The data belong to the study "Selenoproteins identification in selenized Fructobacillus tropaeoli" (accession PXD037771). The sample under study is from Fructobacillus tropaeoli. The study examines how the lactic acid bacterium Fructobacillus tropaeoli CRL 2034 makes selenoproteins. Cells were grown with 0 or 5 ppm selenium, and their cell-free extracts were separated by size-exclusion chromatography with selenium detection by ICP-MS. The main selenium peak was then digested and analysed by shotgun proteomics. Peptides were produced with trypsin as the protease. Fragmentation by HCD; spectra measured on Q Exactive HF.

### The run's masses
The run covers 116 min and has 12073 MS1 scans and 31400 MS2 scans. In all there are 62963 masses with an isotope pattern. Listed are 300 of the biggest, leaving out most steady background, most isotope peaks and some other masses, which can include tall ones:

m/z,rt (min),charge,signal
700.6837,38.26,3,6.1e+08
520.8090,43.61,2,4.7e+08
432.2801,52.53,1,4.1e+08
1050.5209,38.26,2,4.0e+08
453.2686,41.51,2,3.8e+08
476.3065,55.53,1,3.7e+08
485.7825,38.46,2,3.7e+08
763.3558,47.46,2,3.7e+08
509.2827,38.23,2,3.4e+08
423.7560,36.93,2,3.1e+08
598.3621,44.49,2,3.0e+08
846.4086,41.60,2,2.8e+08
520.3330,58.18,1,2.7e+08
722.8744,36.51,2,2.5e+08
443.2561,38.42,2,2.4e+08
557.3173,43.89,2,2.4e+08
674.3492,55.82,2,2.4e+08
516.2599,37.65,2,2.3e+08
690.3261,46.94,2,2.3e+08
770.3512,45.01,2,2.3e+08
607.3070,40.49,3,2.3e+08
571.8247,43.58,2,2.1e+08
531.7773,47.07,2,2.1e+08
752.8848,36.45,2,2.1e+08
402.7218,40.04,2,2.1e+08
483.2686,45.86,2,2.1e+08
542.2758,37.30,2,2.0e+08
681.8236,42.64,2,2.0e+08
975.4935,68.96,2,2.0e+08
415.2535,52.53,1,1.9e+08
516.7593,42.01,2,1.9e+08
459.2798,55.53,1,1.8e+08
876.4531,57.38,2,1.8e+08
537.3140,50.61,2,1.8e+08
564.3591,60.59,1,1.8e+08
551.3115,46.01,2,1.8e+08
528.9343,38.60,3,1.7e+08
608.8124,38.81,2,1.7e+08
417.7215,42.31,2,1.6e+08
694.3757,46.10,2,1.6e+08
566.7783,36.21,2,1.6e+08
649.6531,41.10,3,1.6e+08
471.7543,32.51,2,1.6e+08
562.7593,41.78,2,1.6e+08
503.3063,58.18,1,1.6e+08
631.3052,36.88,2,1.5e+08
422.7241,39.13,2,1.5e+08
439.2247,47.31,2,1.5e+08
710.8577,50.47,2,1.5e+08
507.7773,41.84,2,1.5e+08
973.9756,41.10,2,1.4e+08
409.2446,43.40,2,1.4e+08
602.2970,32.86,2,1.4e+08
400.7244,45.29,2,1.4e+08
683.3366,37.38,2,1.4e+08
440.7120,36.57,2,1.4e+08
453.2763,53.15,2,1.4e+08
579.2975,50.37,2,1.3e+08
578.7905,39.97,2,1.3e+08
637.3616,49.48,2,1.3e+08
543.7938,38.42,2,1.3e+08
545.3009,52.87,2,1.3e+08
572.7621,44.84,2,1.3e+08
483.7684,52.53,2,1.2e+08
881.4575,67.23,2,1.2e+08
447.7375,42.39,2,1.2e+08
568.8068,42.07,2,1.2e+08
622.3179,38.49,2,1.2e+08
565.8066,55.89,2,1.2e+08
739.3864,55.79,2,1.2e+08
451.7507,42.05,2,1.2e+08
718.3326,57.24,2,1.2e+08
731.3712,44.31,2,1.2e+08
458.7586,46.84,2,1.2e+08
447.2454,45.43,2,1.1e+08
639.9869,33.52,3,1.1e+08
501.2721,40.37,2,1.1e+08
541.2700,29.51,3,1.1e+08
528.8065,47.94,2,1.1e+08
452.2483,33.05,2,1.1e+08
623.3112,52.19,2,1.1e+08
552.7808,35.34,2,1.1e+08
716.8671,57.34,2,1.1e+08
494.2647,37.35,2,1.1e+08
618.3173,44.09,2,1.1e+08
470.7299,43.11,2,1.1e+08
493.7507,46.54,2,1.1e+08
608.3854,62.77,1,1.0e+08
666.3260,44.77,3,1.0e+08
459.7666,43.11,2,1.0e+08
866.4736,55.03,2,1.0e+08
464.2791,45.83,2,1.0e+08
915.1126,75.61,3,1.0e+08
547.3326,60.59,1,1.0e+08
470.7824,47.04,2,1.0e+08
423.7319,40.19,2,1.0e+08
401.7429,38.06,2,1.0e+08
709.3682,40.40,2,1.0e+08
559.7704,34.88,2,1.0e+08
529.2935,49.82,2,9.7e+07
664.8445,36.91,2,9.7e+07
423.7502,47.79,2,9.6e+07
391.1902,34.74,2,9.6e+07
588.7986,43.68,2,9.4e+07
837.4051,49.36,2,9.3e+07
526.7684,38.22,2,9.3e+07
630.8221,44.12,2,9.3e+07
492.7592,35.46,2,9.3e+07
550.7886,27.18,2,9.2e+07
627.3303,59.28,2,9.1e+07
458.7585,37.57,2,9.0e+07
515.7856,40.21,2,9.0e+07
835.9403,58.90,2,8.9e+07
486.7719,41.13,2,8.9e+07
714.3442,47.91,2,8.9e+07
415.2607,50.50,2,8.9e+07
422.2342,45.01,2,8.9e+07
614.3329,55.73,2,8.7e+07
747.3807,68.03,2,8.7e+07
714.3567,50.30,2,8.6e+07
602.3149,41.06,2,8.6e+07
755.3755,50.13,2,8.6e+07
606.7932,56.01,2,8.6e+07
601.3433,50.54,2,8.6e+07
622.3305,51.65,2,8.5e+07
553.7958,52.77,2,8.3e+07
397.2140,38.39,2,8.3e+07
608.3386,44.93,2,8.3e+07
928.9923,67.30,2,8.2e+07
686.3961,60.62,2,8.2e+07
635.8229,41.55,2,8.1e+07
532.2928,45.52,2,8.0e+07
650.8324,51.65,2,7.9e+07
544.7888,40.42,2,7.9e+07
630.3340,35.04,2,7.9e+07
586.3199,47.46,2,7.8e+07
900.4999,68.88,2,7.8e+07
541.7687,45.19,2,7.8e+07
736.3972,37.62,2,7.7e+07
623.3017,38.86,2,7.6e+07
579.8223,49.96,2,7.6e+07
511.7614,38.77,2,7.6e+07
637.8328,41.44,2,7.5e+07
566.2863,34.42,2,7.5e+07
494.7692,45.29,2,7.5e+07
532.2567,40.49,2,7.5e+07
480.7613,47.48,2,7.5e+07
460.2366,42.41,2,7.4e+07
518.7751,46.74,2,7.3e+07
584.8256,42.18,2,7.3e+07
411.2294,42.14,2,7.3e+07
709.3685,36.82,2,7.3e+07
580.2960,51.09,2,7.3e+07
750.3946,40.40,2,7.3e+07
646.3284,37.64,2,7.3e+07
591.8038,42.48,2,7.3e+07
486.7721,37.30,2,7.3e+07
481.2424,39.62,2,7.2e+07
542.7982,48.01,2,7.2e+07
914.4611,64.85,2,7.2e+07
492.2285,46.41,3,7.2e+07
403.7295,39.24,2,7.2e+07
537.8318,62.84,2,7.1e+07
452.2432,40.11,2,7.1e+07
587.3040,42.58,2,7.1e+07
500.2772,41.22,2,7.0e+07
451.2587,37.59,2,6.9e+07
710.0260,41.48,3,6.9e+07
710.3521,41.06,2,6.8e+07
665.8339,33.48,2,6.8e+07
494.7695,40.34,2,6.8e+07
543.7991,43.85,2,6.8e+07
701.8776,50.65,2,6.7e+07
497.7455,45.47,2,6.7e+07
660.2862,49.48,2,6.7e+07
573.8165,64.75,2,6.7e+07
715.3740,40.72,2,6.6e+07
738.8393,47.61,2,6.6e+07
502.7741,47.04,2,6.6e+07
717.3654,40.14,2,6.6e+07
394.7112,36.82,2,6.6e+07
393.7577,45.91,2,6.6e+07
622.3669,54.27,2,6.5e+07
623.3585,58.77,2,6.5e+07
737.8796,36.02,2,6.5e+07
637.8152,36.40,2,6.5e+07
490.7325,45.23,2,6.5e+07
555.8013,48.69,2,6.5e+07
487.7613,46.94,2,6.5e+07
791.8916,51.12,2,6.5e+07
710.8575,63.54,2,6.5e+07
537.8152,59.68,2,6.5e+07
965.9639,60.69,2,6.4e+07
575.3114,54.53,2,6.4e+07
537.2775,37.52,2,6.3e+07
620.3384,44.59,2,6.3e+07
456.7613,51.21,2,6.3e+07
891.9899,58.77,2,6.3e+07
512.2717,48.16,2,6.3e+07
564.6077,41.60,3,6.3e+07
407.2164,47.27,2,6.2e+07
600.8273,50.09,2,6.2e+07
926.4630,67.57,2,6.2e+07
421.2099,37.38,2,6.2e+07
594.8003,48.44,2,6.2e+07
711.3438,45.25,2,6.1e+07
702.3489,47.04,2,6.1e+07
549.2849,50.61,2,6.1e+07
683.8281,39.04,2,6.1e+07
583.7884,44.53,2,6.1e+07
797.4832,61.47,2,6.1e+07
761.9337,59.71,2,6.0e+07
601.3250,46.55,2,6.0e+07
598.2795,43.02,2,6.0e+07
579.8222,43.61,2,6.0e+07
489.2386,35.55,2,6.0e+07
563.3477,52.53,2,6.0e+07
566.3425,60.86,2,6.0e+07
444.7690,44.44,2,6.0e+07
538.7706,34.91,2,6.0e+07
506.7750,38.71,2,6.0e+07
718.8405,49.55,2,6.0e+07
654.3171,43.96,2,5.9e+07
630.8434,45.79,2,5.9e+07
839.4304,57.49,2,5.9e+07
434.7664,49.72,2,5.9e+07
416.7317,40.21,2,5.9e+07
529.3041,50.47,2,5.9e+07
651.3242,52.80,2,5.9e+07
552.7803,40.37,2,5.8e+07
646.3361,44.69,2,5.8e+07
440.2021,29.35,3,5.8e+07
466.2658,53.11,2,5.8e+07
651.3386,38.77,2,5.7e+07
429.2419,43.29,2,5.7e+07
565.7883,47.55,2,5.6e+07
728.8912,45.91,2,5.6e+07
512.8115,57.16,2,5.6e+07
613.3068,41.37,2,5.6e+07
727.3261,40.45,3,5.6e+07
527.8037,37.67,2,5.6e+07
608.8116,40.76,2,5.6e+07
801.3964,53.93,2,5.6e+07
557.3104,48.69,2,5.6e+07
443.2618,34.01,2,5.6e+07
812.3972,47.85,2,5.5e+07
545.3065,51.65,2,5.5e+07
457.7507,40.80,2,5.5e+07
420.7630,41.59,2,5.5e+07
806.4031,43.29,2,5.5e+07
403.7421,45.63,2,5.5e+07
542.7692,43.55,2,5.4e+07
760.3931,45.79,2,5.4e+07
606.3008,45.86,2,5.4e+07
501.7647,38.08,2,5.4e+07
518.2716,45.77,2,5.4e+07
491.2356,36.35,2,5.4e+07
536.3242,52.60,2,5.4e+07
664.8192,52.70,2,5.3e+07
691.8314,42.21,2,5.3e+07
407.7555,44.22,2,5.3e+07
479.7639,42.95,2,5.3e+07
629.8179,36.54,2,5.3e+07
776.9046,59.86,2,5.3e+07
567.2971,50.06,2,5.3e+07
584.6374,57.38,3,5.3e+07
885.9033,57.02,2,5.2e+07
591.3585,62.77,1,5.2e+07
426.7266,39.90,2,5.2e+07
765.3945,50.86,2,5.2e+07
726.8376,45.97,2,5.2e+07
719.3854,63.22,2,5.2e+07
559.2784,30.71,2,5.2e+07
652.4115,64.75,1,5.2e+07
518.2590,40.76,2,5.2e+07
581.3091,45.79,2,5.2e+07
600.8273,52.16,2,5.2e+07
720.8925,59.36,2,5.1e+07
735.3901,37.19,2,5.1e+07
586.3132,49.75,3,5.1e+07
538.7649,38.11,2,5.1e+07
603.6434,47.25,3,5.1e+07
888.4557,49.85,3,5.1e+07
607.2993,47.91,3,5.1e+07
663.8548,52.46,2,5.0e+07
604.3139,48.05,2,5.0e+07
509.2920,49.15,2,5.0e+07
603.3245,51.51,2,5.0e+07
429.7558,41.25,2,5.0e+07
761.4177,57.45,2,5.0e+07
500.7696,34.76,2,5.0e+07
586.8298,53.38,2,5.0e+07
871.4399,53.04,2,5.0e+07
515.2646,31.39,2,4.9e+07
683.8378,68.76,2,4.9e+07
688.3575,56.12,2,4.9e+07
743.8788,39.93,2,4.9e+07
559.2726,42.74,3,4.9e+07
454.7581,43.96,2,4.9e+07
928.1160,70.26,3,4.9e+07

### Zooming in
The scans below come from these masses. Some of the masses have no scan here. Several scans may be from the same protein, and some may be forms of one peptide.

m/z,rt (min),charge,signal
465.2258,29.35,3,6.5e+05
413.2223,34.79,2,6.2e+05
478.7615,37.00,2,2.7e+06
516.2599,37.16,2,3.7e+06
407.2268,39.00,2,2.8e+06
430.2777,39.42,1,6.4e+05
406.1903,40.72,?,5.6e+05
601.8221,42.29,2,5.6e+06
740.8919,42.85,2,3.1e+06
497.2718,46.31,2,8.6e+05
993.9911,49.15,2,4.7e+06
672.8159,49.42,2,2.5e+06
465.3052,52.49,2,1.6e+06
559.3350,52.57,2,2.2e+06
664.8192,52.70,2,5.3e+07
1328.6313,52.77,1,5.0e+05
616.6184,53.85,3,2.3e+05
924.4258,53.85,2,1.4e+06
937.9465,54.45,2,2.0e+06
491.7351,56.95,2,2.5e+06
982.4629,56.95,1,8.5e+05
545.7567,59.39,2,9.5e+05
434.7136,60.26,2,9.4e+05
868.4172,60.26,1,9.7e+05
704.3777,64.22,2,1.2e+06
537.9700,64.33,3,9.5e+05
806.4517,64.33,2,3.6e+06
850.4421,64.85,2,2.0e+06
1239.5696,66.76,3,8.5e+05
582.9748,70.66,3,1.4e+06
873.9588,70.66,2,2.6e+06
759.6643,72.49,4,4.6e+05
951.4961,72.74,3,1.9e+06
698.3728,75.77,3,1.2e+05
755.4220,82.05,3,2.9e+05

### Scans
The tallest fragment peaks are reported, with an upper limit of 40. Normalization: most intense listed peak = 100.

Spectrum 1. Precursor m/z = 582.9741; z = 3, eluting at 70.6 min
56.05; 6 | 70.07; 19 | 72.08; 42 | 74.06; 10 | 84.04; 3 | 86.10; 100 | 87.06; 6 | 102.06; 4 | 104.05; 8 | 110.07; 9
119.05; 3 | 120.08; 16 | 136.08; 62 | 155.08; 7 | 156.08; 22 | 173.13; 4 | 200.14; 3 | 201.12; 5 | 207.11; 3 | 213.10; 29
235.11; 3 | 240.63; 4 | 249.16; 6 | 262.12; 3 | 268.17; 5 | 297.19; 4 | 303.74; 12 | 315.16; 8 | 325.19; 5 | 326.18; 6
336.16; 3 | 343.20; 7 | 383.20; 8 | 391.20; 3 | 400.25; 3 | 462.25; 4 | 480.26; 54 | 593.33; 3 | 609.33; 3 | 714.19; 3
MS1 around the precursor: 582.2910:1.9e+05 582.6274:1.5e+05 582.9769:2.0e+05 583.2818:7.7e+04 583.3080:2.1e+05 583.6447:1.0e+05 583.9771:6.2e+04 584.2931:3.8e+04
Putative peptide: LSNLYEVTAYIPGIGH
Probability correct: 99%
Alternative assignments: nothing close
Protein: Small ribosomal subunit protein uS12 (rpsL, A0A3F3HBP2)
Fragment ions: {"70.07": "imm. P", "72.08": "imm. V", "74.06": "imm. T", "84.04": "imm. E-H2O", "86.10": "imm. L/I", "87.06": "imm. N", "102.06": "imm. E", "110.07": "imm. H", "136.08": "imm. Y", "155.08": "int PG", "156.08": "y1", "173.13": "a2", "201.12": "b2", "207.11": "int AY-CO", "213.10": "y2", "235.11": "int AY", "240.63": "y5++", "268.17": "int IPG", "315.16": "b3", "325.19": "int PGIG", "326.18": "y3", "336.16": "int TAY", "383.20": "y4", "391.20": "int NLY", "480.26": "y5", "593.33": "y6"}

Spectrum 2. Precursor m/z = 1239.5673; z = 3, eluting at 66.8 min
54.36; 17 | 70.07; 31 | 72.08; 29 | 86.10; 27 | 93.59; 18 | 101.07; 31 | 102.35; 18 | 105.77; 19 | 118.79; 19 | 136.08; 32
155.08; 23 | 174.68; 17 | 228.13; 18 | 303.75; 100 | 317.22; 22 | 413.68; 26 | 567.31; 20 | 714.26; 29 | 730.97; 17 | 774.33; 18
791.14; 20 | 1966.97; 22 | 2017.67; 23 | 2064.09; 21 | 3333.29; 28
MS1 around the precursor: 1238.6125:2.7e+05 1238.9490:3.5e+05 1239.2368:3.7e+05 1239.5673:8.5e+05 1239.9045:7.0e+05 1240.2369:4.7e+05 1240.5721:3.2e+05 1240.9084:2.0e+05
Putative peptide: not identified

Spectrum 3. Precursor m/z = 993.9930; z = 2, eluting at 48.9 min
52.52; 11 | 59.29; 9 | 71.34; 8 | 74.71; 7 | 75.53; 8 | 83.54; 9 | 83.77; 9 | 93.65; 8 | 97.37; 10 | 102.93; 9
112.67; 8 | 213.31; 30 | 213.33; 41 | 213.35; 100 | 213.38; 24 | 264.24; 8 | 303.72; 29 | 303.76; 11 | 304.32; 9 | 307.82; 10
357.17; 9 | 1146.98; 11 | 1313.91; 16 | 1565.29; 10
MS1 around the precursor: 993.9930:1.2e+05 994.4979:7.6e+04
Putative peptide: unassigned

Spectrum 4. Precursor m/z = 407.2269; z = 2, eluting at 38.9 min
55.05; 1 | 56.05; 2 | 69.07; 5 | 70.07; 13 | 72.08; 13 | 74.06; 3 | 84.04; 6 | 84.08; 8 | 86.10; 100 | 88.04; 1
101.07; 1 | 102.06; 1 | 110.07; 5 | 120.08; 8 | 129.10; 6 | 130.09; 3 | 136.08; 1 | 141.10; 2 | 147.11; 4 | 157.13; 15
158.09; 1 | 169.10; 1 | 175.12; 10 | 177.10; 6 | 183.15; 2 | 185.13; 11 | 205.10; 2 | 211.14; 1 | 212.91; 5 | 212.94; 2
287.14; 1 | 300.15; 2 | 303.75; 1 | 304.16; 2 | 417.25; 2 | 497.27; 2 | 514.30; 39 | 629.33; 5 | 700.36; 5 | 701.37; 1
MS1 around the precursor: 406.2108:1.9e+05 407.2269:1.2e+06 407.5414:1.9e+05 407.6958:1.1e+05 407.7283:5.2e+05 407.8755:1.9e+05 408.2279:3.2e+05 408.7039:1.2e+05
Putative peptide: IADPIER
Probability correct: 99%
Alternative assignments: nothing close
Protein: 16S rRNA (cytosine(967)-C(5))-methyltransferase (FTRO_0012820, A0A3F3GX29)
Fragment ions: {"70.07": "imm. P", "84.04": "imm. E-H2O", "86.10": "imm. L/I", "88.04": "imm. D", "102.06": "imm. E", "157.13": "a2", "158.09": "y1-NH3", "175.12": "y1", "183.15": "int PI-CO", "185.13": "b2", "211.14": "int PI", "287.14": "y2-NH3", "300.15": "b3", "304.16": "y2", "417.25": "y3", "497.27": "y4-NH3", "514.30": "y4", "629.33": "y5", "700.36": "y6"}

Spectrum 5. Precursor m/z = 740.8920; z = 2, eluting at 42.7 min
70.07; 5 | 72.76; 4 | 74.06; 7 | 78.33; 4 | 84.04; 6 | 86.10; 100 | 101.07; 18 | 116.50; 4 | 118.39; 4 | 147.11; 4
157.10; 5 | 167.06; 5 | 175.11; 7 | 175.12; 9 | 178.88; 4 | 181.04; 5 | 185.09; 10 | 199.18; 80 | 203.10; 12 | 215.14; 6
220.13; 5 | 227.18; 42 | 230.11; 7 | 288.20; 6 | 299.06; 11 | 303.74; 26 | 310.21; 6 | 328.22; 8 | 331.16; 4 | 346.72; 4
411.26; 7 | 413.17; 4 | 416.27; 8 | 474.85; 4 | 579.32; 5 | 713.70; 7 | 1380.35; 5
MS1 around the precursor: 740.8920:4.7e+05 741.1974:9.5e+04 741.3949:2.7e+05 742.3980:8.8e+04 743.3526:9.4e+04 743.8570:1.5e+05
Putative peptide: IITTQSSGNYQIR
Probability correct: 99%
Alternative assignments: nothing close
Protein: Glycosyltransferase involved in cell wall bisynthesis (RfaB) (R53137_KAKDMLNK_00289, A0ABN9YKS3)
Fragment ions: {"74.06": "imm. T", "84.04": "imm. Q-NH3", "86.10": "imm. L/I", "101.07": "imm. Q", "175.12": "y1", "185.09": "int TT-H2O", "199.18": "a2", "203.10": "int TT", "215.14": "int IT", "227.18": "b2", "230.11": "int TQ", "288.20": "y2", "310.21": "b3-H2O", "328.22": "b3", "331.16": "int TTQ", "411.26": "b4-H2O", "416.27": "y3", "579.32": "y4"}

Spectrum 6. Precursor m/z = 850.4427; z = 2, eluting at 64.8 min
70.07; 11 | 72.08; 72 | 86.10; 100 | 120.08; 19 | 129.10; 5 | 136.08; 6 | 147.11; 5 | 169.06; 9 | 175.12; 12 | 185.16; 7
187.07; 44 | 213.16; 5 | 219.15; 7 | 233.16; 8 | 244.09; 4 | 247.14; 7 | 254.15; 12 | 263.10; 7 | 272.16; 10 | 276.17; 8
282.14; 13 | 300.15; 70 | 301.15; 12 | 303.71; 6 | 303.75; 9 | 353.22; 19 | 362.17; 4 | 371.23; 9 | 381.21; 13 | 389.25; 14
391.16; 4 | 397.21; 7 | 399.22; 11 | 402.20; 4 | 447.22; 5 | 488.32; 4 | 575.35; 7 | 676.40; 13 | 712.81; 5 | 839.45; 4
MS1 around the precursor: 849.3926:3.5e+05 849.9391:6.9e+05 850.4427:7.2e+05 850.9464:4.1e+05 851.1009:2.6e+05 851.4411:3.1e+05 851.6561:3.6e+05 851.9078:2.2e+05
Putative peptide: no reliable match

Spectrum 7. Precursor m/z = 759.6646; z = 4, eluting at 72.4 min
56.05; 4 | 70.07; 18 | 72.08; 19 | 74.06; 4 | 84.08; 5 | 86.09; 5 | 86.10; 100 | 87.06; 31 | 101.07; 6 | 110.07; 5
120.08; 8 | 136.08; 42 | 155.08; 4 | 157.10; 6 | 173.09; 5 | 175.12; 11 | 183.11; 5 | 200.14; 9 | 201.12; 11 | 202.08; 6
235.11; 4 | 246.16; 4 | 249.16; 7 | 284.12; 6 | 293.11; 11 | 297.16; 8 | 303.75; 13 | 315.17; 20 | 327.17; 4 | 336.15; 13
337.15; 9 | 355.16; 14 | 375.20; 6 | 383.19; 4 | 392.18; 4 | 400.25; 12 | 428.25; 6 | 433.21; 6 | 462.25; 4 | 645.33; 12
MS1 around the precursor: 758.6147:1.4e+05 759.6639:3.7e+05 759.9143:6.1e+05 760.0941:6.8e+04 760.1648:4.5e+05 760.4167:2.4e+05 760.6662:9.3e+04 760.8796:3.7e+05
Putative peptide: LSNLYEVTAYIPGIGHNLQEHSVVLIR
Probability correct: 60%
Alternative assignments: something unlisted 40%
Protein: Small ribosomal subunit protein uS12 (rpsL, A0A3F3HBP2), if the peptide is right
Fragment ions: {"70.07": "imm. P", "72.08": "imm. V", "74.06": "imm. T", "86.10": "imm. L/I", "87.06": "imm. N", "101.07": "imm. Q", "110.07": "imm. H", "136.08": "imm. Y", "155.08": "int PG", "173.09": "int TA", "175.12": "y1", "183.11": "b2-H2O", "201.12": "b2", "202.08": "int SN", "235.11": "int AY", "293.11": "int YE", "297.16": "b3-H2O", "315.17": "b3", "336.15": "int TAY", "392.18": "int YEV", "400.25": "a4", "428.25": "b4", "462.25": "int PGIGH"}

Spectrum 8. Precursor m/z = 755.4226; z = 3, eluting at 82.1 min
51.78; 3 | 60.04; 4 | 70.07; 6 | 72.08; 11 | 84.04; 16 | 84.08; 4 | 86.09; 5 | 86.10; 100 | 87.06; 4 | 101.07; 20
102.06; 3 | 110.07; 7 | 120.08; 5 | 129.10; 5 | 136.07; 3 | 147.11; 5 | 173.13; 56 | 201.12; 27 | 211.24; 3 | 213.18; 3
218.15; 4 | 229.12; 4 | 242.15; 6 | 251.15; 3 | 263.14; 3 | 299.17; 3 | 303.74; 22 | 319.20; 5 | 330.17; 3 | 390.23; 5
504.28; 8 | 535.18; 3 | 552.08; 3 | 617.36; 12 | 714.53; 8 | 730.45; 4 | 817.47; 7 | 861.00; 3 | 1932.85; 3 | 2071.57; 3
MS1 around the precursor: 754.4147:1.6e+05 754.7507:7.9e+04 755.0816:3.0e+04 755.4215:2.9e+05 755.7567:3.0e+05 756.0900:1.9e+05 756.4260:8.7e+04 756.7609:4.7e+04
Putative peptide: SLEDVLHLADLQLSILNATAK
Probability correct: 99%
Alternative assignments: nothing close
Protein: 16S rRNA (cytosine(967)-C(5))-methyltransferase (FTRO_0012820, A0A3F3GX29)
Fragment ions: {"60.04": "a1", "72.08": "imm. V", "84.04": "imm. E-H2O", "84.08": "imm. K-NH3", "86.10": "imm. L/I", "87.06": "imm. N", "101.07": "imm. Q", "102.06": "imm. E", "110.07": "imm. H", "129.10": "y1-H2O", "147.11": "y1", "173.13": "a2", "201.12": "b2", "218.15": "y2", "229.12": "int DL", "242.15": "int LQ", "251.15": "int LH", "299.17": "int LNA", "319.20": "y3", "330.17": "b3", "390.23": "y4", "504.28": "y5", "617.36": "y6", "730.45": "y7", "817.47": "y8", "861.00": "y16++"}

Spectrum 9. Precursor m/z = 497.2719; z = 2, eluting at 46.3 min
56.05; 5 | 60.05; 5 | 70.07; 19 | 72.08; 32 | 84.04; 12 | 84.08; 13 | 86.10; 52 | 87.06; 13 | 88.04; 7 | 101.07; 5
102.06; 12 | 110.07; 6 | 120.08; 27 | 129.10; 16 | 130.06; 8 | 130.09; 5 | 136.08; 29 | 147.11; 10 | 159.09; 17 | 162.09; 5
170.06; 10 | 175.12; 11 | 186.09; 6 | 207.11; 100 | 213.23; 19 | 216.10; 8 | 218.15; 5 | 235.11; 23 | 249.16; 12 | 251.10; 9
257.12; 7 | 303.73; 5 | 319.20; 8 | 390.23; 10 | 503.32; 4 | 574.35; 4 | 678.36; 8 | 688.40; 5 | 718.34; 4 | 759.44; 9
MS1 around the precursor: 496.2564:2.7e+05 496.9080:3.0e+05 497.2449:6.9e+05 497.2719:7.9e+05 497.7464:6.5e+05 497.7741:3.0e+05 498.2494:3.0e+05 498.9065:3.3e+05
Putative peptide: SFANALATAK
Probability correct: 99%
Alternative assignments: nothing close
Protein: Recombination protein RecR (recR, A0A3F3HAU7)
Fragment ions: {"60.05": "a1", "84.08": "imm. K-NH3", "86.10": "imm. L/I", "87.06": "imm. N", "120.08": "imm. F", "129.10": "y1-H2O", "130.09": "y1-NH3", "147.11": "y1", "186.09": "int AN", "207.11": "a2", "218.15": "y2", "235.11": "b2", "257.12": "int ANA", "319.20": "y3", "390.23": "y4", "503.32": "y5", "574.35": "y6", "688.40": "y7", "759.44": "y8"}

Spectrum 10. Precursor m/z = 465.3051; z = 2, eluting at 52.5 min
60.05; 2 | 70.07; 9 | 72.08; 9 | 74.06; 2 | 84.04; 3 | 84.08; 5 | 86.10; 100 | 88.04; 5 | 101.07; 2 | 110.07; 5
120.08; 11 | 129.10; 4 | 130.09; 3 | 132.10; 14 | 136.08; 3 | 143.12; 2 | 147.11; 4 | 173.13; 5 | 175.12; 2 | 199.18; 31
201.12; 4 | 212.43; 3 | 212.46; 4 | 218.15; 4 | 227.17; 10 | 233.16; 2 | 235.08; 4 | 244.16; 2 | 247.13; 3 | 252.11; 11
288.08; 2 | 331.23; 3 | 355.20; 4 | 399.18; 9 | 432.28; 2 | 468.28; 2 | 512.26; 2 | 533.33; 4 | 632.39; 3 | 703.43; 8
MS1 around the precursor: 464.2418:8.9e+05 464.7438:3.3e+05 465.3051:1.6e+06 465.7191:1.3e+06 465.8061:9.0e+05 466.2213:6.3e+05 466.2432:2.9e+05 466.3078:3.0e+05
Putative peptide: LLAVTTLAK
Probability correct: 99%
Alternative assignments: nothing close
Protein: 16S rRNA (cytosine(967)-C(5))-methyltransferase (FTRO_0012820, A0A3F3GX29)
Fragment ions: {"72.08": "imm. V", "74.06": "imm. T", "84.08": "imm. K-NH3", "86.10": "imm. L/I", "129.10": "y1-H2O", "130.09": "y1-NH3", "147.11": "y1", "199.18": "a2", "201.12": "y2-NH3", "218.15": "y2", "227.17": "b2", "331.23": "y3", "432.28": "y4", "533.33": "y5", "632.39": "y6", "703.43": "y7"}

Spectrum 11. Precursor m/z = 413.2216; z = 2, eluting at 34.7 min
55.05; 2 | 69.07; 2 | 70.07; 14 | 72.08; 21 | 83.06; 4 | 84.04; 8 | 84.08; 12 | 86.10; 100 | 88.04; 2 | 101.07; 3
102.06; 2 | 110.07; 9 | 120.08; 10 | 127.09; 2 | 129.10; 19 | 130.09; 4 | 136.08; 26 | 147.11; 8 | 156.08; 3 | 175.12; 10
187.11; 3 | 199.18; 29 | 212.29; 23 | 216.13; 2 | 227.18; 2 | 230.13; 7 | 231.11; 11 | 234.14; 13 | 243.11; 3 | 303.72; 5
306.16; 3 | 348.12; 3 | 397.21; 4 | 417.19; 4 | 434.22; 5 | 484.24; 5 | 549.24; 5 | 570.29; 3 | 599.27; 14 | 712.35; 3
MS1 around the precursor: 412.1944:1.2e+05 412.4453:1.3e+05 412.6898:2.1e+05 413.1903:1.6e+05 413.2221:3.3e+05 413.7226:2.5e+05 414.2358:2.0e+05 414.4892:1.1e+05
Putative peptide: LIDSYSK
Probability correct: 99%
Alternative assignments: nothing close
Protein: Recombination protein RecR (recR, A0A3F3HAU7)
Fragment ions: {"84.08": "imm. K-NH3", "86.10": "imm. L/I", "88.04": "imm. D", "129.10": "y1-H2O", "130.09": "y1-NH3", "136.08": "imm. Y", "147.11": "y1", "199.18": "a2", "216.13": "y2-H2O", "227.18": "b2", "234.14": "y2", "397.21": "y3", "484.24": "y4", "599.27": "y5", "712.35": "y6"}

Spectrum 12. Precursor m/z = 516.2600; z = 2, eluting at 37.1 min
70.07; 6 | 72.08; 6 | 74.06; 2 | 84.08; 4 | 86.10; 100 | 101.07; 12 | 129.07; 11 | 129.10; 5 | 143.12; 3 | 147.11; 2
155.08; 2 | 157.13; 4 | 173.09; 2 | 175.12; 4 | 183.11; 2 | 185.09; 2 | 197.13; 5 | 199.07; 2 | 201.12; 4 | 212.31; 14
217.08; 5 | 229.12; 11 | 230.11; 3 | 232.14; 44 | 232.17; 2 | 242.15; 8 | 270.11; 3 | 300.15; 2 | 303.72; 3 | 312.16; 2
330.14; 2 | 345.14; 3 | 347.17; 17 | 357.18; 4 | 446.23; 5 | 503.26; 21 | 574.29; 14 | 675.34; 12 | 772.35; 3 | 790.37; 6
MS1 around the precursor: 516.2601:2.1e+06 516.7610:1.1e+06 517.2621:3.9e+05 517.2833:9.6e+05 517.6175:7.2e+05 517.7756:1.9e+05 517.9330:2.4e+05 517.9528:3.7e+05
Putative peptide: GALDTAGVDGR
Probability correct: 99%
Alternative assignments: nothing close
Protein: Small ribosomal subunit protein uS12 (rpsL, A0A3F3HBP2)
Fragment ions: {"72.08": "imm. V", "74.06": "imm. T", "86.10": "imm. L/I", "101.07": "a2", "129.07": "b2", "155.08": "int TA-H2O", "173.09": "int TA", "175.12": "y1", "199.07": "int DT-H2O", "201.12": "int LD-CO", "217.08": "int DT", "229.12": "int LD", "230.11": "int TAG", "232.14": "y2", "242.15": "b3", "300.15": "int ALD", "345.14": "int DTAG", "347.17": "y3", "357.18": "b4", "446.23": "y4", "503.26": "y5", "574.29": "y6", "675.34": "y7", "772.35": "y8-H2O", "790.37": "y8"}

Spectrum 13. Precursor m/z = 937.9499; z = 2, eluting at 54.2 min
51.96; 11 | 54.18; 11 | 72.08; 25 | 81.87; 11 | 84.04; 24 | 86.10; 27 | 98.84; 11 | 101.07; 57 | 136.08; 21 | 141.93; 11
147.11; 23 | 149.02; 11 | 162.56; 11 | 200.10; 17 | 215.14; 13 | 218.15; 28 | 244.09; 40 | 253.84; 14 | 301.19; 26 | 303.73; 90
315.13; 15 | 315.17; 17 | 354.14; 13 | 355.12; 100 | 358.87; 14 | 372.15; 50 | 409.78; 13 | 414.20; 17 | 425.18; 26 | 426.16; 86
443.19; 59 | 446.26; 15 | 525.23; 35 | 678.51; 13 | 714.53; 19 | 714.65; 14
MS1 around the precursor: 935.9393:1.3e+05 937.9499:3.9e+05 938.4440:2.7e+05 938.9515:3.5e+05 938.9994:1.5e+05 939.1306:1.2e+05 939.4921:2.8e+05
Putative peptide: QDQAVDATLTGVDDDLAK
Probability correct: 90%
Alternative assignments: nothing close
Protein: Extracellular matrix binding protein (FTRO_0010660, A0A3F3HCC6)
Fragment ions: {"72.08": "imm. V", "84.04": "imm. Q-NH3", "86.10": "imm. L/I", "101.07": "a1", "147.11": "y1", "200.10": "int QA", "218.15": "y2", "244.09": "b2", "315.13": "int DQA", "354.14": "b3-H2O", "355.12": "b3-NH3", "372.15": "b3", "414.20": "int DQAV", "425.18": "b4-H2O", "426.16": "b4-NH3", "443.19": "b4", "446.26": "y4", "525.23": "b5-NH3"}

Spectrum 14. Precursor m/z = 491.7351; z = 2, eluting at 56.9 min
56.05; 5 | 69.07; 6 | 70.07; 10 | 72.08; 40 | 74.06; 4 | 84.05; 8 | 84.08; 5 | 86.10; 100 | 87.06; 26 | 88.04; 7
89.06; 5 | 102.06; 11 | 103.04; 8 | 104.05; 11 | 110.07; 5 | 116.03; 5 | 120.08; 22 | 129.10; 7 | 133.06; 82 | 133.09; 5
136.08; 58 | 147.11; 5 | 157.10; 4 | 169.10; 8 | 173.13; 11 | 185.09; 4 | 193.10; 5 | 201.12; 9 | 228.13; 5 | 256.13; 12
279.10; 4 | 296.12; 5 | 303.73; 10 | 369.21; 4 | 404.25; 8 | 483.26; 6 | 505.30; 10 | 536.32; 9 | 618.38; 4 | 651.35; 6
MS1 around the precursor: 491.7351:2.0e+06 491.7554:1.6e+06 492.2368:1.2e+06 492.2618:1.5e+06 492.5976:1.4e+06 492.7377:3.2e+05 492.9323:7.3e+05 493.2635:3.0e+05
Putative peptide: SPALNFGYN
Probability correct: 99%
Alternative assignments: nothing close
Protein: Small ribosomal subunit protein uS12 (rpsL, A0A3F3HBP2)
Fragment ions: {"70.07": "imm. P", "86.10": "imm. L/I", "87.06": "imm. N", "116.03": "y1-NH3", "120.08": "imm. F", "133.06": "y1", "136.08": "imm. Y", "157.10": "a2", "169.10": "int PA", "185.09": "b2", "228.13": "a3", "256.13": "b3", "279.10": "y2-NH3", "296.12": "y2", "369.21": "b4", "483.26": "b5"}

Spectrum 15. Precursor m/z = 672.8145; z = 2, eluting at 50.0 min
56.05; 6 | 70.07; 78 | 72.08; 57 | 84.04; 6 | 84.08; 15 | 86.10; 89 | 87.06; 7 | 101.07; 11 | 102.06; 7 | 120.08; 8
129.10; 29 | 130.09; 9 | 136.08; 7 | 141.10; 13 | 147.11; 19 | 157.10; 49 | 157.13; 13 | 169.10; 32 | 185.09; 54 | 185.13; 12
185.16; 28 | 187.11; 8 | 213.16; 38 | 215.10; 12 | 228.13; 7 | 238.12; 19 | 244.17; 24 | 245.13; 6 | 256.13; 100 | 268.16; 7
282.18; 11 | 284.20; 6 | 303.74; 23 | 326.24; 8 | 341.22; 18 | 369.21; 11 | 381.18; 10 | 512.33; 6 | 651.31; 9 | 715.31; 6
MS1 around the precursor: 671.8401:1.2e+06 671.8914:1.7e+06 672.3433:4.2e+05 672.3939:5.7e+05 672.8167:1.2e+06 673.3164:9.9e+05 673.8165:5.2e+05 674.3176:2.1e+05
Against scan 14, this peptide measures about 362.16 Da heavier. Recurring here: that scan's b2, b3 and b4.
Putative peptide: SPALNFGYNSM[Oxidation]K
Probability correct: 99%
Alternative assignments: nothing close
Protein: Small ribosomal subunit protein uS12 (rpsL, A0A3F3HBP2)
Fragment ions: {"70.07": "imm. P", "84.08": "imm. K-NH3", "86.10": "imm. L/I", "87.06": "imm. N", "120.08": "imm. F", "129.10": "y1-H2O", "130.09": "y1-NH3", "136.08": "imm. Y", "141.10": "int PA-CO", "147.11": "y1", "157.10": "a2", "157.13": "int AL-CO", "169.10": "int PA", "185.09": "b2", "185.13": "int AL", "228.13": "a3", "238.12": "b3-H2O", "256.13": "b3", "282.18": "int PAL", "341.22": "a4", "369.21": "b4", "381.18": "y3", "651.31": "y6-CH4SO", "715.31": "y6"}

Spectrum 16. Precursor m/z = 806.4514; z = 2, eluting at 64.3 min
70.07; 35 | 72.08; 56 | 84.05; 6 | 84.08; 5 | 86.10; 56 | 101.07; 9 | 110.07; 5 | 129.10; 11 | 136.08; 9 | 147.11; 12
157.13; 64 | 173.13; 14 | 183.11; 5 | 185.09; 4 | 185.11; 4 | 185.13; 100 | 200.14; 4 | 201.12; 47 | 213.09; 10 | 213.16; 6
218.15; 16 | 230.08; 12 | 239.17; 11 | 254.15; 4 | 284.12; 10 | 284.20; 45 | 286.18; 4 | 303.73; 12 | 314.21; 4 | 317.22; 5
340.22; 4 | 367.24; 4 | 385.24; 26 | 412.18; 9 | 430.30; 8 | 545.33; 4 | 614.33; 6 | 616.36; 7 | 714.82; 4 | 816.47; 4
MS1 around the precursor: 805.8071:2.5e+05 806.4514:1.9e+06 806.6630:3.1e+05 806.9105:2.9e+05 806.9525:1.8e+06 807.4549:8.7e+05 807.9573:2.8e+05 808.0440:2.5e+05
Putative peptide: AIVTPDAQSLADLVAK
Probability correct: 99%
Alternative assignments: nothing close
Protein: Extracellular matrix binding protein (FTRO_0010660, A0A3F3HCC6)
Fragment ions: {"70.07": "imm. P", "72.08": "imm. V", "84.05": "imm. Q-NH3", "84.08": "imm. K-NH3", "86.10": "imm. L/I", "101.07": "imm. Q", "129.10": "y1-H2O", "147.11": "y1", "157.13": "a2", "185.09": "int PD-CO", "185.13": "b2", "200.14": "y2-H2O", "201.12": "y2-NH3", "213.09": "int PD", "213.16": "int IV", "218.15": "y2", "284.12": "int PDA", "284.20": "b3", "314.21": "int IVT", "317.22": "y3", "367.24": "b4-H2O", "385.24": "b4", "430.30": "y4", "545.33": "y5", "614.33": "y12++", "616.36": "y6"}

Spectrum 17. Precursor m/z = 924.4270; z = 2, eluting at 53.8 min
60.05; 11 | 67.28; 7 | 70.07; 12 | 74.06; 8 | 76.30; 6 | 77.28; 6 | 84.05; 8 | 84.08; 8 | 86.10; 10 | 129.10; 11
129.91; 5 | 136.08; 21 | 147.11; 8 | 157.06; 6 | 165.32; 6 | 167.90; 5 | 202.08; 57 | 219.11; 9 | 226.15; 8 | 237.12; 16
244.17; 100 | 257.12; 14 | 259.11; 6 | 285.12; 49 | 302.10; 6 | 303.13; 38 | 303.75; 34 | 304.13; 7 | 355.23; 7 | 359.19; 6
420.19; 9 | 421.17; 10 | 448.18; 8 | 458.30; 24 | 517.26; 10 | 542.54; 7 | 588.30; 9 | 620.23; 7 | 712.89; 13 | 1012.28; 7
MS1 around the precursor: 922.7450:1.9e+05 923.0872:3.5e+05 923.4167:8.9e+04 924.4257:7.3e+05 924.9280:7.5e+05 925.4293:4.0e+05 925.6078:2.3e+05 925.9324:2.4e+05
Putative peptide: SNTYGNAELFYASADPK
Probability correct: 90%
Alternative assignments: nothing close
Protein: Uncharacterized protein (FTRO_0060090, A0A3F3HGU3)
Fragment ions: {"60.05": "a1", "70.07": "imm. P", "74.06": "imm. T", "84.05": "imm. E-H2O", "84.08": "imm. K-NH3", "86.10": "imm. L/I", "129.10": "y1-H2O", "136.08": "imm. Y", "147.11": "y1", "202.08": "b2", "226.15": "y2-H2O", "244.17": "y2", "285.12": "b3-H2O", "303.13": "b3", "359.19": "y3", "448.18": "b4-H2O", "517.26": "y5", "588.30": "y6", "620.23": "b6-NH3"}

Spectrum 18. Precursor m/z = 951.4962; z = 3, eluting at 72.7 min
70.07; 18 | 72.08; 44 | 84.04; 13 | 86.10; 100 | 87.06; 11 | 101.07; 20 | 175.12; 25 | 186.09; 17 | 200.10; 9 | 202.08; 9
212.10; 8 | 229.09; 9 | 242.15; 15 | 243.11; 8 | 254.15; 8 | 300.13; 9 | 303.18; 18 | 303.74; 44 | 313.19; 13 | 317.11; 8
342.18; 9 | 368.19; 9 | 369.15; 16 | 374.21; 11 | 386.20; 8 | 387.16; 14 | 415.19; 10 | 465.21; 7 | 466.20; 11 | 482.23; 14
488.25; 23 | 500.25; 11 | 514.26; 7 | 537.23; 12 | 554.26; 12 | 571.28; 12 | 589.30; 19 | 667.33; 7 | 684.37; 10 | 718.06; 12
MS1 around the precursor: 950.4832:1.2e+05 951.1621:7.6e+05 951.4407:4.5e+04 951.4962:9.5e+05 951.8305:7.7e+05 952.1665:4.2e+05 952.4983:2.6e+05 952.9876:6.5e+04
Putative peptide: ANNSLAITANQVLQAISNDPNLTNAQR picked at isotope +1
Probability correct: 90%
Alternative assignments: nothing close
Protein: Extracellular matrix binding protein (FTRO_0010660, A0A3F3HCC6)
Fragment ions: {"70.07": "imm. P", "72.08": "imm. V", "84.04": "imm. Q-NH3", "86.10": "imm. L/I", "87.06": "imm. N", "101.07": "imm. Q", "175.12": "y1", "186.09": "b2", "200.10": "int QA", "202.08": "int NS", "212.10": "int PN", "229.09": "int NN", "242.15": "int LQ", "243.11": "int NQ", "300.13": "b3", "303.18": "y2", "313.19": "int LQA", "317.11": "int SND", "342.18": "int NQV", "369.15": "b4-H2O", "374.21": "y3", "386.20": "int NSLA", "387.16": "b4", "415.19": "int TANQ", "482.23": "b5-H2O", "488.25": "y4", "500.25": "b5", "554.26": "b6-NH3", "571.28": "b6", "589.30": "y5", "684.37": "b7"}

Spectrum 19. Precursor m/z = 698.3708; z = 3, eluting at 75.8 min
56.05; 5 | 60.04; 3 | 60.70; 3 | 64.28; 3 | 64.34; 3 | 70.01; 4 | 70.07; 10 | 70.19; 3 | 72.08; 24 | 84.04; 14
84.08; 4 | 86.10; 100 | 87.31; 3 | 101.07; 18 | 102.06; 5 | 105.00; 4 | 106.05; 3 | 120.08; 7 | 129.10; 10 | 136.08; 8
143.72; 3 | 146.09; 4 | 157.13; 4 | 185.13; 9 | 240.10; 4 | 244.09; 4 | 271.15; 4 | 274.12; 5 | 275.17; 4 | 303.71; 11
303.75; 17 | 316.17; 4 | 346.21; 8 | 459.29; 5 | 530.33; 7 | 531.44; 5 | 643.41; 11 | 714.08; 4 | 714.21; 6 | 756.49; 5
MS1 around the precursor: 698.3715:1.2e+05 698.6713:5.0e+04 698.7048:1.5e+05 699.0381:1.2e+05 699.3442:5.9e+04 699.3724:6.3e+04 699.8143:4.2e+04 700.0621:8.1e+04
Putative peptide: IAMAYTSDDLQQLLALAGAK
Probability correct: 90%
Alternative assignments: nothing close
Protein: Cytoplasmic protein (FTRO_0022180, A0A3F3H1Z7)
Fragment ions: {"60.04": "imm. S", "84.04": "imm. Q-NH3", "84.08": "imm. K-NH3", "86.10": "imm. L/I", "101.07": "imm. Q", "129.10": "y1-H2O", "136.08": "imm. Y", "157.13": "a2", "185.13": "b2", "274.12": "int AMA", "275.17": "y3", "316.17": "b3", "346.21": "y4", "459.29": "y5", "530.33": "y6", "643.41": "y7", "756.49": "y8"}

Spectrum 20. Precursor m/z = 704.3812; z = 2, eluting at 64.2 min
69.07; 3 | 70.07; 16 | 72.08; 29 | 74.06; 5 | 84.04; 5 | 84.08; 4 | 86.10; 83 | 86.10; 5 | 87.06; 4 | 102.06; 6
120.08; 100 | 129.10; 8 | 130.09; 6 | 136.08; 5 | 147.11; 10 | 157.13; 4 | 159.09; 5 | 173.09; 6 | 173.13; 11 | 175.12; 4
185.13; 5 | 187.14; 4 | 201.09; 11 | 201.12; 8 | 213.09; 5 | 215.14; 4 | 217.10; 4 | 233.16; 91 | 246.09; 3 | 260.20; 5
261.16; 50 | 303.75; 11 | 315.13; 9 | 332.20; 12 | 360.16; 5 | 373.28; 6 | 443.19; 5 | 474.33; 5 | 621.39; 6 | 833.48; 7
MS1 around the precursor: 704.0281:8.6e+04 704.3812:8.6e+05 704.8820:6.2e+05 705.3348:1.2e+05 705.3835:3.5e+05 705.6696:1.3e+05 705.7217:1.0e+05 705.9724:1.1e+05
Putative peptide: FLAENPDFTLLK
Probability correct: 99%
Alternative assignments: nothing close
Protein: 16S rRNA (cytosine(967)-C(5))-methyltransferase (FTRO_0012820, A0A3F3GX29)
Fragment ions: {"70.07": "imm. P", "74.06": "imm. T", "84.04": "imm. E-H2O", "84.08": "imm. K-NH3", "86.10": "imm. L/I", "87.06": "imm. N", "102.06": "imm. E", "120.08": "imm. F", "129.10": "y1-H2O", "130.09": "y1-NH3", "147.11": "y1", "157.13": "int LA-CO", "173.09": "int AE-CO", "185.13": "int LA", "187.14": "int TL-CO", "201.09": "int AE", "213.09": "int PD", "215.14": "int TL", "233.16": "a2", "260.20": "y2", "261.16": "b2", "315.13": "int AEN", "332.20": "b3", "360.16": "int PDF", "373.28": "y3", "474.33": "y4", "621.39": "y5", "833.48": "y7"}

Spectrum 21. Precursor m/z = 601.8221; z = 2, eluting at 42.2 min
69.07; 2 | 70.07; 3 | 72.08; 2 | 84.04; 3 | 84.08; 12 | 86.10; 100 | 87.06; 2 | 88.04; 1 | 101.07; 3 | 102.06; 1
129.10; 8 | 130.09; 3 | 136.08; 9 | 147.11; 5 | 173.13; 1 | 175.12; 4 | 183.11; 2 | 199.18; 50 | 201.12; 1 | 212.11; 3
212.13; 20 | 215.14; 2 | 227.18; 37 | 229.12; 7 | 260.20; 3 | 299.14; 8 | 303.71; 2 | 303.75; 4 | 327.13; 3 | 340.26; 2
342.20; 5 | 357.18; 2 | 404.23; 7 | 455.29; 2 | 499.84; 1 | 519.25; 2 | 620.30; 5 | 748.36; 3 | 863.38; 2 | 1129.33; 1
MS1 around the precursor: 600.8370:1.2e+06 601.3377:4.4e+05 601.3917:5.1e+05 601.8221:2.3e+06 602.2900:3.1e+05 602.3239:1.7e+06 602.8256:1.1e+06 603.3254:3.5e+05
Putative peptide: ILIDQTDTQR
Probability correct: 99%
Alternative assignments: nothing close
Protein: Glycosyltransferase involved in cell wall bisynthesis (RfaB) (R53137_KAKDMLNK_00289, A0ABN9YKS3)
Fragment ions: {"84.04": "imm. Q-NH3", "86.10": "imm. L/I", "88.04": "imm. D", "101.07": "imm. Q", "175.12": "y1", "199.18": "a2", "201.12": "int ID-CO", "227.18": "b2", "229.12": "int ID", "340.26": "b3", "342.20": "int LID", "357.18": "int IDQ", "404.23": "y3", "455.29": "b4", "519.25": "y4", "620.30": "y5", "748.36": "y6", "863.38": "y7"}

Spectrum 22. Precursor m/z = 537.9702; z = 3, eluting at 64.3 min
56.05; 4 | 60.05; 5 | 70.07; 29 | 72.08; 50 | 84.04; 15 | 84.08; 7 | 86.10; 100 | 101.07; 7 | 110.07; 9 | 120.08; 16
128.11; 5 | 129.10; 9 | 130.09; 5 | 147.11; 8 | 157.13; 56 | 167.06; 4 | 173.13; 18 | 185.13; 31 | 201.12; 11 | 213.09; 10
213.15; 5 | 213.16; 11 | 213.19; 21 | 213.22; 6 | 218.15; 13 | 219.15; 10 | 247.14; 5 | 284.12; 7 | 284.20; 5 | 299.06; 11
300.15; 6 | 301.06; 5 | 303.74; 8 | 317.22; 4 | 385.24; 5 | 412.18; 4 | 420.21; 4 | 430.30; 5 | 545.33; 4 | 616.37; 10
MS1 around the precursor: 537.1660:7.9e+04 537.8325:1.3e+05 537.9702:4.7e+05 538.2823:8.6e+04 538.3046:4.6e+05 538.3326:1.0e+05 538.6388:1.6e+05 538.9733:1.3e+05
Same neutral mass as scan 16, at another charge and at about the same time. Recurring here: scan 16's b3, b4, y1, y2, y3, y4, y5 and y6.
Putative peptide: AIVTPDAQSLADLVAK
Probability correct: 99%
Alternative assignments: nothing close
Protein: Extracellular matrix binding protein (FTRO_0010660, A0A3F3HCC6)
Fragment ions: {"60.05": "imm. S", "70.07": "imm. P", "72.08": "imm. V", "84.04": "imm. Q-NH3", "84.08": "imm. K-NH3", "86.10": "imm. L/I", "101.07": "imm. Q", "129.10": "y1-H2O", "130.09": "y1-NH3", "147.11": "y1", "157.13": "a2", "185.13": "b2", "201.12": "y2-NH3", "213.09": "int PD", "218.15": "y2", "284.12": "int PDA", "284.20": "b3", "300.15": "int LAD", "317.22": "y3", "385.24": "b4", "412.18": "int PDAQ", "430.30": "y4", "545.33": "y5", "616.37": "y6"}

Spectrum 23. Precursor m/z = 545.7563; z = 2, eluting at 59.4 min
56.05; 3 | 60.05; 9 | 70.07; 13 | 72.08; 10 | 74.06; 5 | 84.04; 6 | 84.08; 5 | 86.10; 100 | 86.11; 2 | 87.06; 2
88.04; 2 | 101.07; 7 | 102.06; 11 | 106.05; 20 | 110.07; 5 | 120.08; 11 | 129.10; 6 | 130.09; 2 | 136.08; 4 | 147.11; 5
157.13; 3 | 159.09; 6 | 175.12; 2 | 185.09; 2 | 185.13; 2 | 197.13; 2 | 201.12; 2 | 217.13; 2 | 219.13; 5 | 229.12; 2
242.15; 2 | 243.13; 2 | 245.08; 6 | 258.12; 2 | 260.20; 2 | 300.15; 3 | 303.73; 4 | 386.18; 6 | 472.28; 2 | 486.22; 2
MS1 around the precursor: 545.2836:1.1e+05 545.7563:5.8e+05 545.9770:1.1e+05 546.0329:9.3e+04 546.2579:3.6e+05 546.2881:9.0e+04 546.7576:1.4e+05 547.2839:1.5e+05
Putative peptide: WAQLEDELS
Probability correct: 30%
Alternative assignments: something unlisted 70%
Protein: Glycosyltransferase involved in cell wall bisynthesis (RfaB) (R53137_KAKDMLNK_00289, A0ABN9YKS3), if the peptide is right
Fragment ions: {"60.05": "imm. S", "84.04": "imm. E-H2O", "86.10": "imm. L/I", "88.04": "y1-H2O", "101.07": "imm. Q", "102.06": "imm. E", "106.05": "y1", "159.09": "imm. W", "201.12": "y2-H2O", "219.13": "y2", "242.15": "int QL", "243.13": "int LE", "245.08": "int ED", "258.12": "b2", "386.18": "b3", "486.22": "int QLED"}

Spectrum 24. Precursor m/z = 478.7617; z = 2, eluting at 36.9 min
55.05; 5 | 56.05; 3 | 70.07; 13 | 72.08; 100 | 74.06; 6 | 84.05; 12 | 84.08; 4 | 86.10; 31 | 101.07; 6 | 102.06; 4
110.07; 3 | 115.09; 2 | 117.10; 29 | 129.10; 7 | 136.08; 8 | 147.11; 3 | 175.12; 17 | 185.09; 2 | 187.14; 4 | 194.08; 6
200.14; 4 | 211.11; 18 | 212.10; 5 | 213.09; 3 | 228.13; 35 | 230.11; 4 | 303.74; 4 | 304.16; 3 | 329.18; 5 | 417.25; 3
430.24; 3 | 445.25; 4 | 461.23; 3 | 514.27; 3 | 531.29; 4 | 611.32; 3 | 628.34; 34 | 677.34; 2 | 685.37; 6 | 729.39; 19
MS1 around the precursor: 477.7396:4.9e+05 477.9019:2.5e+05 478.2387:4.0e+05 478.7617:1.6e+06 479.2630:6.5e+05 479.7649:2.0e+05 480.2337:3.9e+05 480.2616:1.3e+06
Putative peptide: VQTPNLER
Probability correct: 99%
Alternative assignments: nothing close
Protein: Uncharacterized protein (FTRO_0060090, A0A3F3HGU3)
Fragment ions: {"70.07": "imm. P", "72.08": "imm. V", "74.06": "imm. T", "84.05": "imm. E-H2O", "86.10": "imm. L/I", "101.07": "imm. Q", "102.06": "imm. E", "175.12": "y1", "200.14": "a2", "211.11": "b2-NH3", "212.10": "int PN", "228.13": "b2", "230.11": "int QT", "304.16": "y2", "329.18": "b3", "417.25": "y3", "514.27": "y4-NH3", "531.29": "y4", "611.32": "y5-NH3", "628.34": "y5", "729.39": "y6"}

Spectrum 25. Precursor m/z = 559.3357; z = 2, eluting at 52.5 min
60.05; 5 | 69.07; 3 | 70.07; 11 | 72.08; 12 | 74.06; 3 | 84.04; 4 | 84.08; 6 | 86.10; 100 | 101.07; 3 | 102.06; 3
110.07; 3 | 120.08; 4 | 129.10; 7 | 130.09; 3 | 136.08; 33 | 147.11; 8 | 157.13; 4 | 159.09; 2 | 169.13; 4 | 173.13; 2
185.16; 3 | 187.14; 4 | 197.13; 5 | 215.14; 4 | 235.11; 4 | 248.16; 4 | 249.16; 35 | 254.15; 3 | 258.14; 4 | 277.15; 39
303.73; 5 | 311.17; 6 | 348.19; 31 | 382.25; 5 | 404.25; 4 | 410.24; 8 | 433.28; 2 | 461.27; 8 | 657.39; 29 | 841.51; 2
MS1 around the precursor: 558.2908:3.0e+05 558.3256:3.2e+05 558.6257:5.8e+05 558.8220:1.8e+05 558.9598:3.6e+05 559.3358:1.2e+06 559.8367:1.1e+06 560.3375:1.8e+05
Putative peptide: IYAIPVGGVTK
Probability correct: 99%
Alternative assignments: nothing close
Protein: Glycosyltransferase involved in cell wall bisynthesis (RfaB) (R53137_KAKDMLNK_00289, A0ABN9YKS3)
Fragment ions: {"70.07": "imm. P", "72.08": "imm. V", "74.06": "imm. T", "84.08": "imm. K-NH3", "86.10": "imm. L/I", "129.10": "y1-H2O", "130.09": "y1-NH3", "136.08": "imm. Y", "147.11": "y1", "169.13": "int PV-CO", "197.13": "int PV", "235.11": "int YA", "248.16": "y2", "249.16": "a2", "254.15": "int PVG", "258.14": "int GVT", "277.15": "b2", "311.17": "int PVGG", "348.19": "b3", "404.25": "y4", "410.24": "int PVGGV", "433.28": "a4", "461.27": "b4", "657.39": "b6", "841.51": "y9"}

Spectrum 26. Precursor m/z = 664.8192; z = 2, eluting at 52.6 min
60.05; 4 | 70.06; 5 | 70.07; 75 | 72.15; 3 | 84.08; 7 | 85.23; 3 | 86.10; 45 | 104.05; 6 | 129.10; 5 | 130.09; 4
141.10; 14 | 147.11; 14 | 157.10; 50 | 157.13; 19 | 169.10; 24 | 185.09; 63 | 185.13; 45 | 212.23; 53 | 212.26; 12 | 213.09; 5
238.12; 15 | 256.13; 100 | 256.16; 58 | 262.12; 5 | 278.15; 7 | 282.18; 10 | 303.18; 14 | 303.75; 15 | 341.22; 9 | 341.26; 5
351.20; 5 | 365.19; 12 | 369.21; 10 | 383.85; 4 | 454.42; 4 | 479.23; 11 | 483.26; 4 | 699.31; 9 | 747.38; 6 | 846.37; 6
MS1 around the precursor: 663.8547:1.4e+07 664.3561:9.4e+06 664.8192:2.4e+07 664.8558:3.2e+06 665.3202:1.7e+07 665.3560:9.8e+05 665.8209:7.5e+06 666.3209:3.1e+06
Compared with scan 15, this peptide measures about 15.99 Da lighter. Shared peaks include scan 15's b2, b3, b4 and y1. Shifted by that mass: scan 15's y3 to 365.19, y6 to 699.31.
Putative peptide: SPALNFGYNSMK
Probability correct: 99%
Alternative assignments: nothing close
Protein: Small ribosomal subunit protein uS12 (rpsL, A0A3F3HBP2)
Fragment ions: {"60.05": "a1", "70.07": "imm. P", "84.08": "imm. K-NH3", "86.10": "imm. L/I", "104.05": "imm. M", "129.10": "y1-H2O", "130.09": "y1-NH3", "141.10": "int PA-CO", "147.11": "y1", "157.10": "a2", "157.13": "int AL-CO", "169.10": "int PA", "185.09": "b2", "185.13": "int AL", "238.12": "b3-H2O", "256.13": "b3", "262.12": "int NF", "278.15": "y2", "282.18": "int PAL", "341.22": "a4", "351.20": "b4-H2O", "365.19": "y3", "369.21": "b4", "479.23": "y4", "483.26": "b5", "699.31": "y6"}

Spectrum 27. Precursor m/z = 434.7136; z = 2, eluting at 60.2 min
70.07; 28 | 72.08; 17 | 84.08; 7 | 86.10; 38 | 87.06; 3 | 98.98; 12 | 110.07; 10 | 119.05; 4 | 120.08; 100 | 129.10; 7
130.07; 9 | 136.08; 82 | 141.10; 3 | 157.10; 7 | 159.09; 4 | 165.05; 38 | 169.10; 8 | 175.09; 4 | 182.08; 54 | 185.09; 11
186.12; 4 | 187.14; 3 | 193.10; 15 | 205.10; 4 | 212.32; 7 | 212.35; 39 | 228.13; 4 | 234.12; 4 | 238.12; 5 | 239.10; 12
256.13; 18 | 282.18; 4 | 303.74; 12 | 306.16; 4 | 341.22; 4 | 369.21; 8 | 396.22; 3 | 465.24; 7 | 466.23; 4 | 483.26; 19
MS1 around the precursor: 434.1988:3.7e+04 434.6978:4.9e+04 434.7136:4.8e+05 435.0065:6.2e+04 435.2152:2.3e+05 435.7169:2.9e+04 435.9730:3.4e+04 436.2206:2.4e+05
Against scan 14, this peptide measures about 114.04 Da lighter. The peaks in common include scan 14's b2, b3, b4 and b5. Moved by the same mass: that scan's y2 to 182.08 (y1 here).
Putative peptide: SPALNFGY
Probability correct: 99%
Alternative assignments: nothing close
Protein: Small ribosomal subunit protein uS12 (rpsL, A0A3F3HBP2)
Fragment ions: {"70.07": "imm. P", "86.10": "imm. L/I", "87.06": "imm. N", "120.08": "imm. F", "136.08": "imm. Y", "141.10": "int PA-CO", "157.10": "a2", "169.10": "int PA", "182.08": "y1", "185.09": "b2", "205.10": "int FG", "228.13": "a3", "238.12": "b3-H2O", "239.10": "y2", "256.13": "b3", "282.18": "int PAL", "341.22": "a4", "369.21": "b4", "396.22": "int PALN", "465.24": "b5-H2O", "466.23": "b5-NH3", "483.26": "b5"}

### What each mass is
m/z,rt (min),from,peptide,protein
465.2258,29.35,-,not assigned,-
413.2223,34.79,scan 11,LIDSYSK,recR
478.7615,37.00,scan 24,VQTPNLER,Uncharacterized protein (A0A3F3HGU3)
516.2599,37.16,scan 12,GALDTAGVDGR,rpsL
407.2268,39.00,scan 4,IADPIER,16S rRNA (cytosine(967)-C(5))-methyltransferase (A0A3F3GX29)
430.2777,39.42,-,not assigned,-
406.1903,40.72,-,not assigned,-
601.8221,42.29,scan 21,ILIDQTDTQR,Glycosyltransferase involved in cell wall bisynthesis (RfaB) (A0ABN9YKS3)
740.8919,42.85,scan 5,IITTQSSGNYQIR,Glycosyltransferase involved in cell wall bisynthesis (RfaB) (A0ABN9YKS3)
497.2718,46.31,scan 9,SFANALATAK,recR
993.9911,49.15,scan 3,not assigned,-
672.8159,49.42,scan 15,SPALNFGYNSM[Oxidation]K,rpsL
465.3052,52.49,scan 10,LLAVTTLAK,16S rRNA (cytosine(967)-C(5))-methyltransferase (A0A3F3GX29)
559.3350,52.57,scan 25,IYAIPVGGVTK,Glycosyltransferase involved in cell wall bisynthesis (RfaB) (A0ABN9YKS3)
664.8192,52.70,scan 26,SPALNFGYNSMK,rpsL
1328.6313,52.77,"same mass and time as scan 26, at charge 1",SPALNFGYNSMK,rpsL
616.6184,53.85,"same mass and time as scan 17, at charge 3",SNTYGNAELFYASADPK,Uncharacterized protein (A0A3F3HGU3)
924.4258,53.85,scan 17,SNTYGNAELFYASADPK,Uncharacterized protein (A0A3F3HGU3)
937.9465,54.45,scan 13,QDQAVDATLTGVDDDLAK,Extracellular matrix binding protein (A0A3F3HCC6)
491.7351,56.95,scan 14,SPALNFGYN,rpsL
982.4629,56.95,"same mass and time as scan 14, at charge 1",SPALNFGYN,rpsL
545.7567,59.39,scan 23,WAQLEDELS (only a guess),"Glycosyltransferase involved in cell wall bisynthesis (RfaB) (A0ABN9YKS3), if the peptide is right"
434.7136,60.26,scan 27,SPALNFGY,rpsL
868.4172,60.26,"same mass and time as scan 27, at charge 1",SPALNFGY,rpsL
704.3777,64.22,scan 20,FLAENPDFTLLK,16S rRNA (cytosine(967)-C(5))-methyltransferase (A0A3F3GX29)
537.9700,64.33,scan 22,AIVTPDAQSLADLVAK,Extracellular matrix binding protein (A0A3F3HCC6)
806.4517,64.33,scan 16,AIVTPDAQSLADLVAK,Extracellular matrix binding protein (A0A3F3HCC6)
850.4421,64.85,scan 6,not assigned,-
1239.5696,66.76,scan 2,not assigned,-
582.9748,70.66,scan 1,LSNLYEVTAYIPGIGH,rpsL
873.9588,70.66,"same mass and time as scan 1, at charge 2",LSNLYEVTAYIPGIGH,rpsL
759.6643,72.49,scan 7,LSNLYEVTAYIPGIGHNLQEHSVVLIR (uncertain),"rpsL, if the peptide is right"
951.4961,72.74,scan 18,ANNSLAITANQVLQAISNDPNLTNAQR picked at isotope +1,Extracellular matrix binding protein (A0A3F3HCC6)
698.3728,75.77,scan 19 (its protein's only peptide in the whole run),IAMAYTSDDLQQLLALAGAK,Cytoplasmic protein (A0A3F3H1Z7) (rests on one peptide)
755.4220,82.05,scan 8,SLEDVLHLADLQLSILNATAK,16S rRNA (cytosine(967)-C(5))-methyltransferase (A0A3F3GX29)

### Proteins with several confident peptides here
- Scans 1, 12, 14, 15, 26 and 27: 5 peptides of Small ribosomal subunit protein uS12 (rpsL, A0A3F3HBP2). These scans cover residues 21-32, 70-85 and 113-123 of its 137 residues. Scan 7 may belong here too.
- Scans 4, 8, 10 and 20: 4 peptides of 16S rRNA (cytosine(967)-C(5))-methyltransferase (FTRO_0012820, A0A3F3GX29). These scans cover residues 13-21, 140-146, 353-373 and 400-411 of its 448 residues.
- Scans 5, 21 and 25: 3 peptides of Glycosyltransferase involved in cell wall bisynthesis (RfaB) (R53137_KAKDMLNK_00289, A0ABN9YKS3). These scans cover residues 91-113 and 281-291 of its 483 residues. Scan 23 may belong here too.
- Scans 9 and 11: 2 peptides of Recombination protein RecR (recR, A0A3F3HAU7). These scans cover residues 10-16 and 42-51 of its 201 residues.
- Scans 13, 16, 18 and 22: 3 peptides of Extracellular matrix binding protein (FTRO_0010660, A0A3F3HCC6). These scans cover residues 8-23, 155-172 and 207-233 of its 292 residues.
- Scans 17 and 24: 2 peptides of Uncharacterized protein (FTRO_0060090, A0A3F3HGU3). These scans cover residues 63-79 and 105-112 of its 135 residues.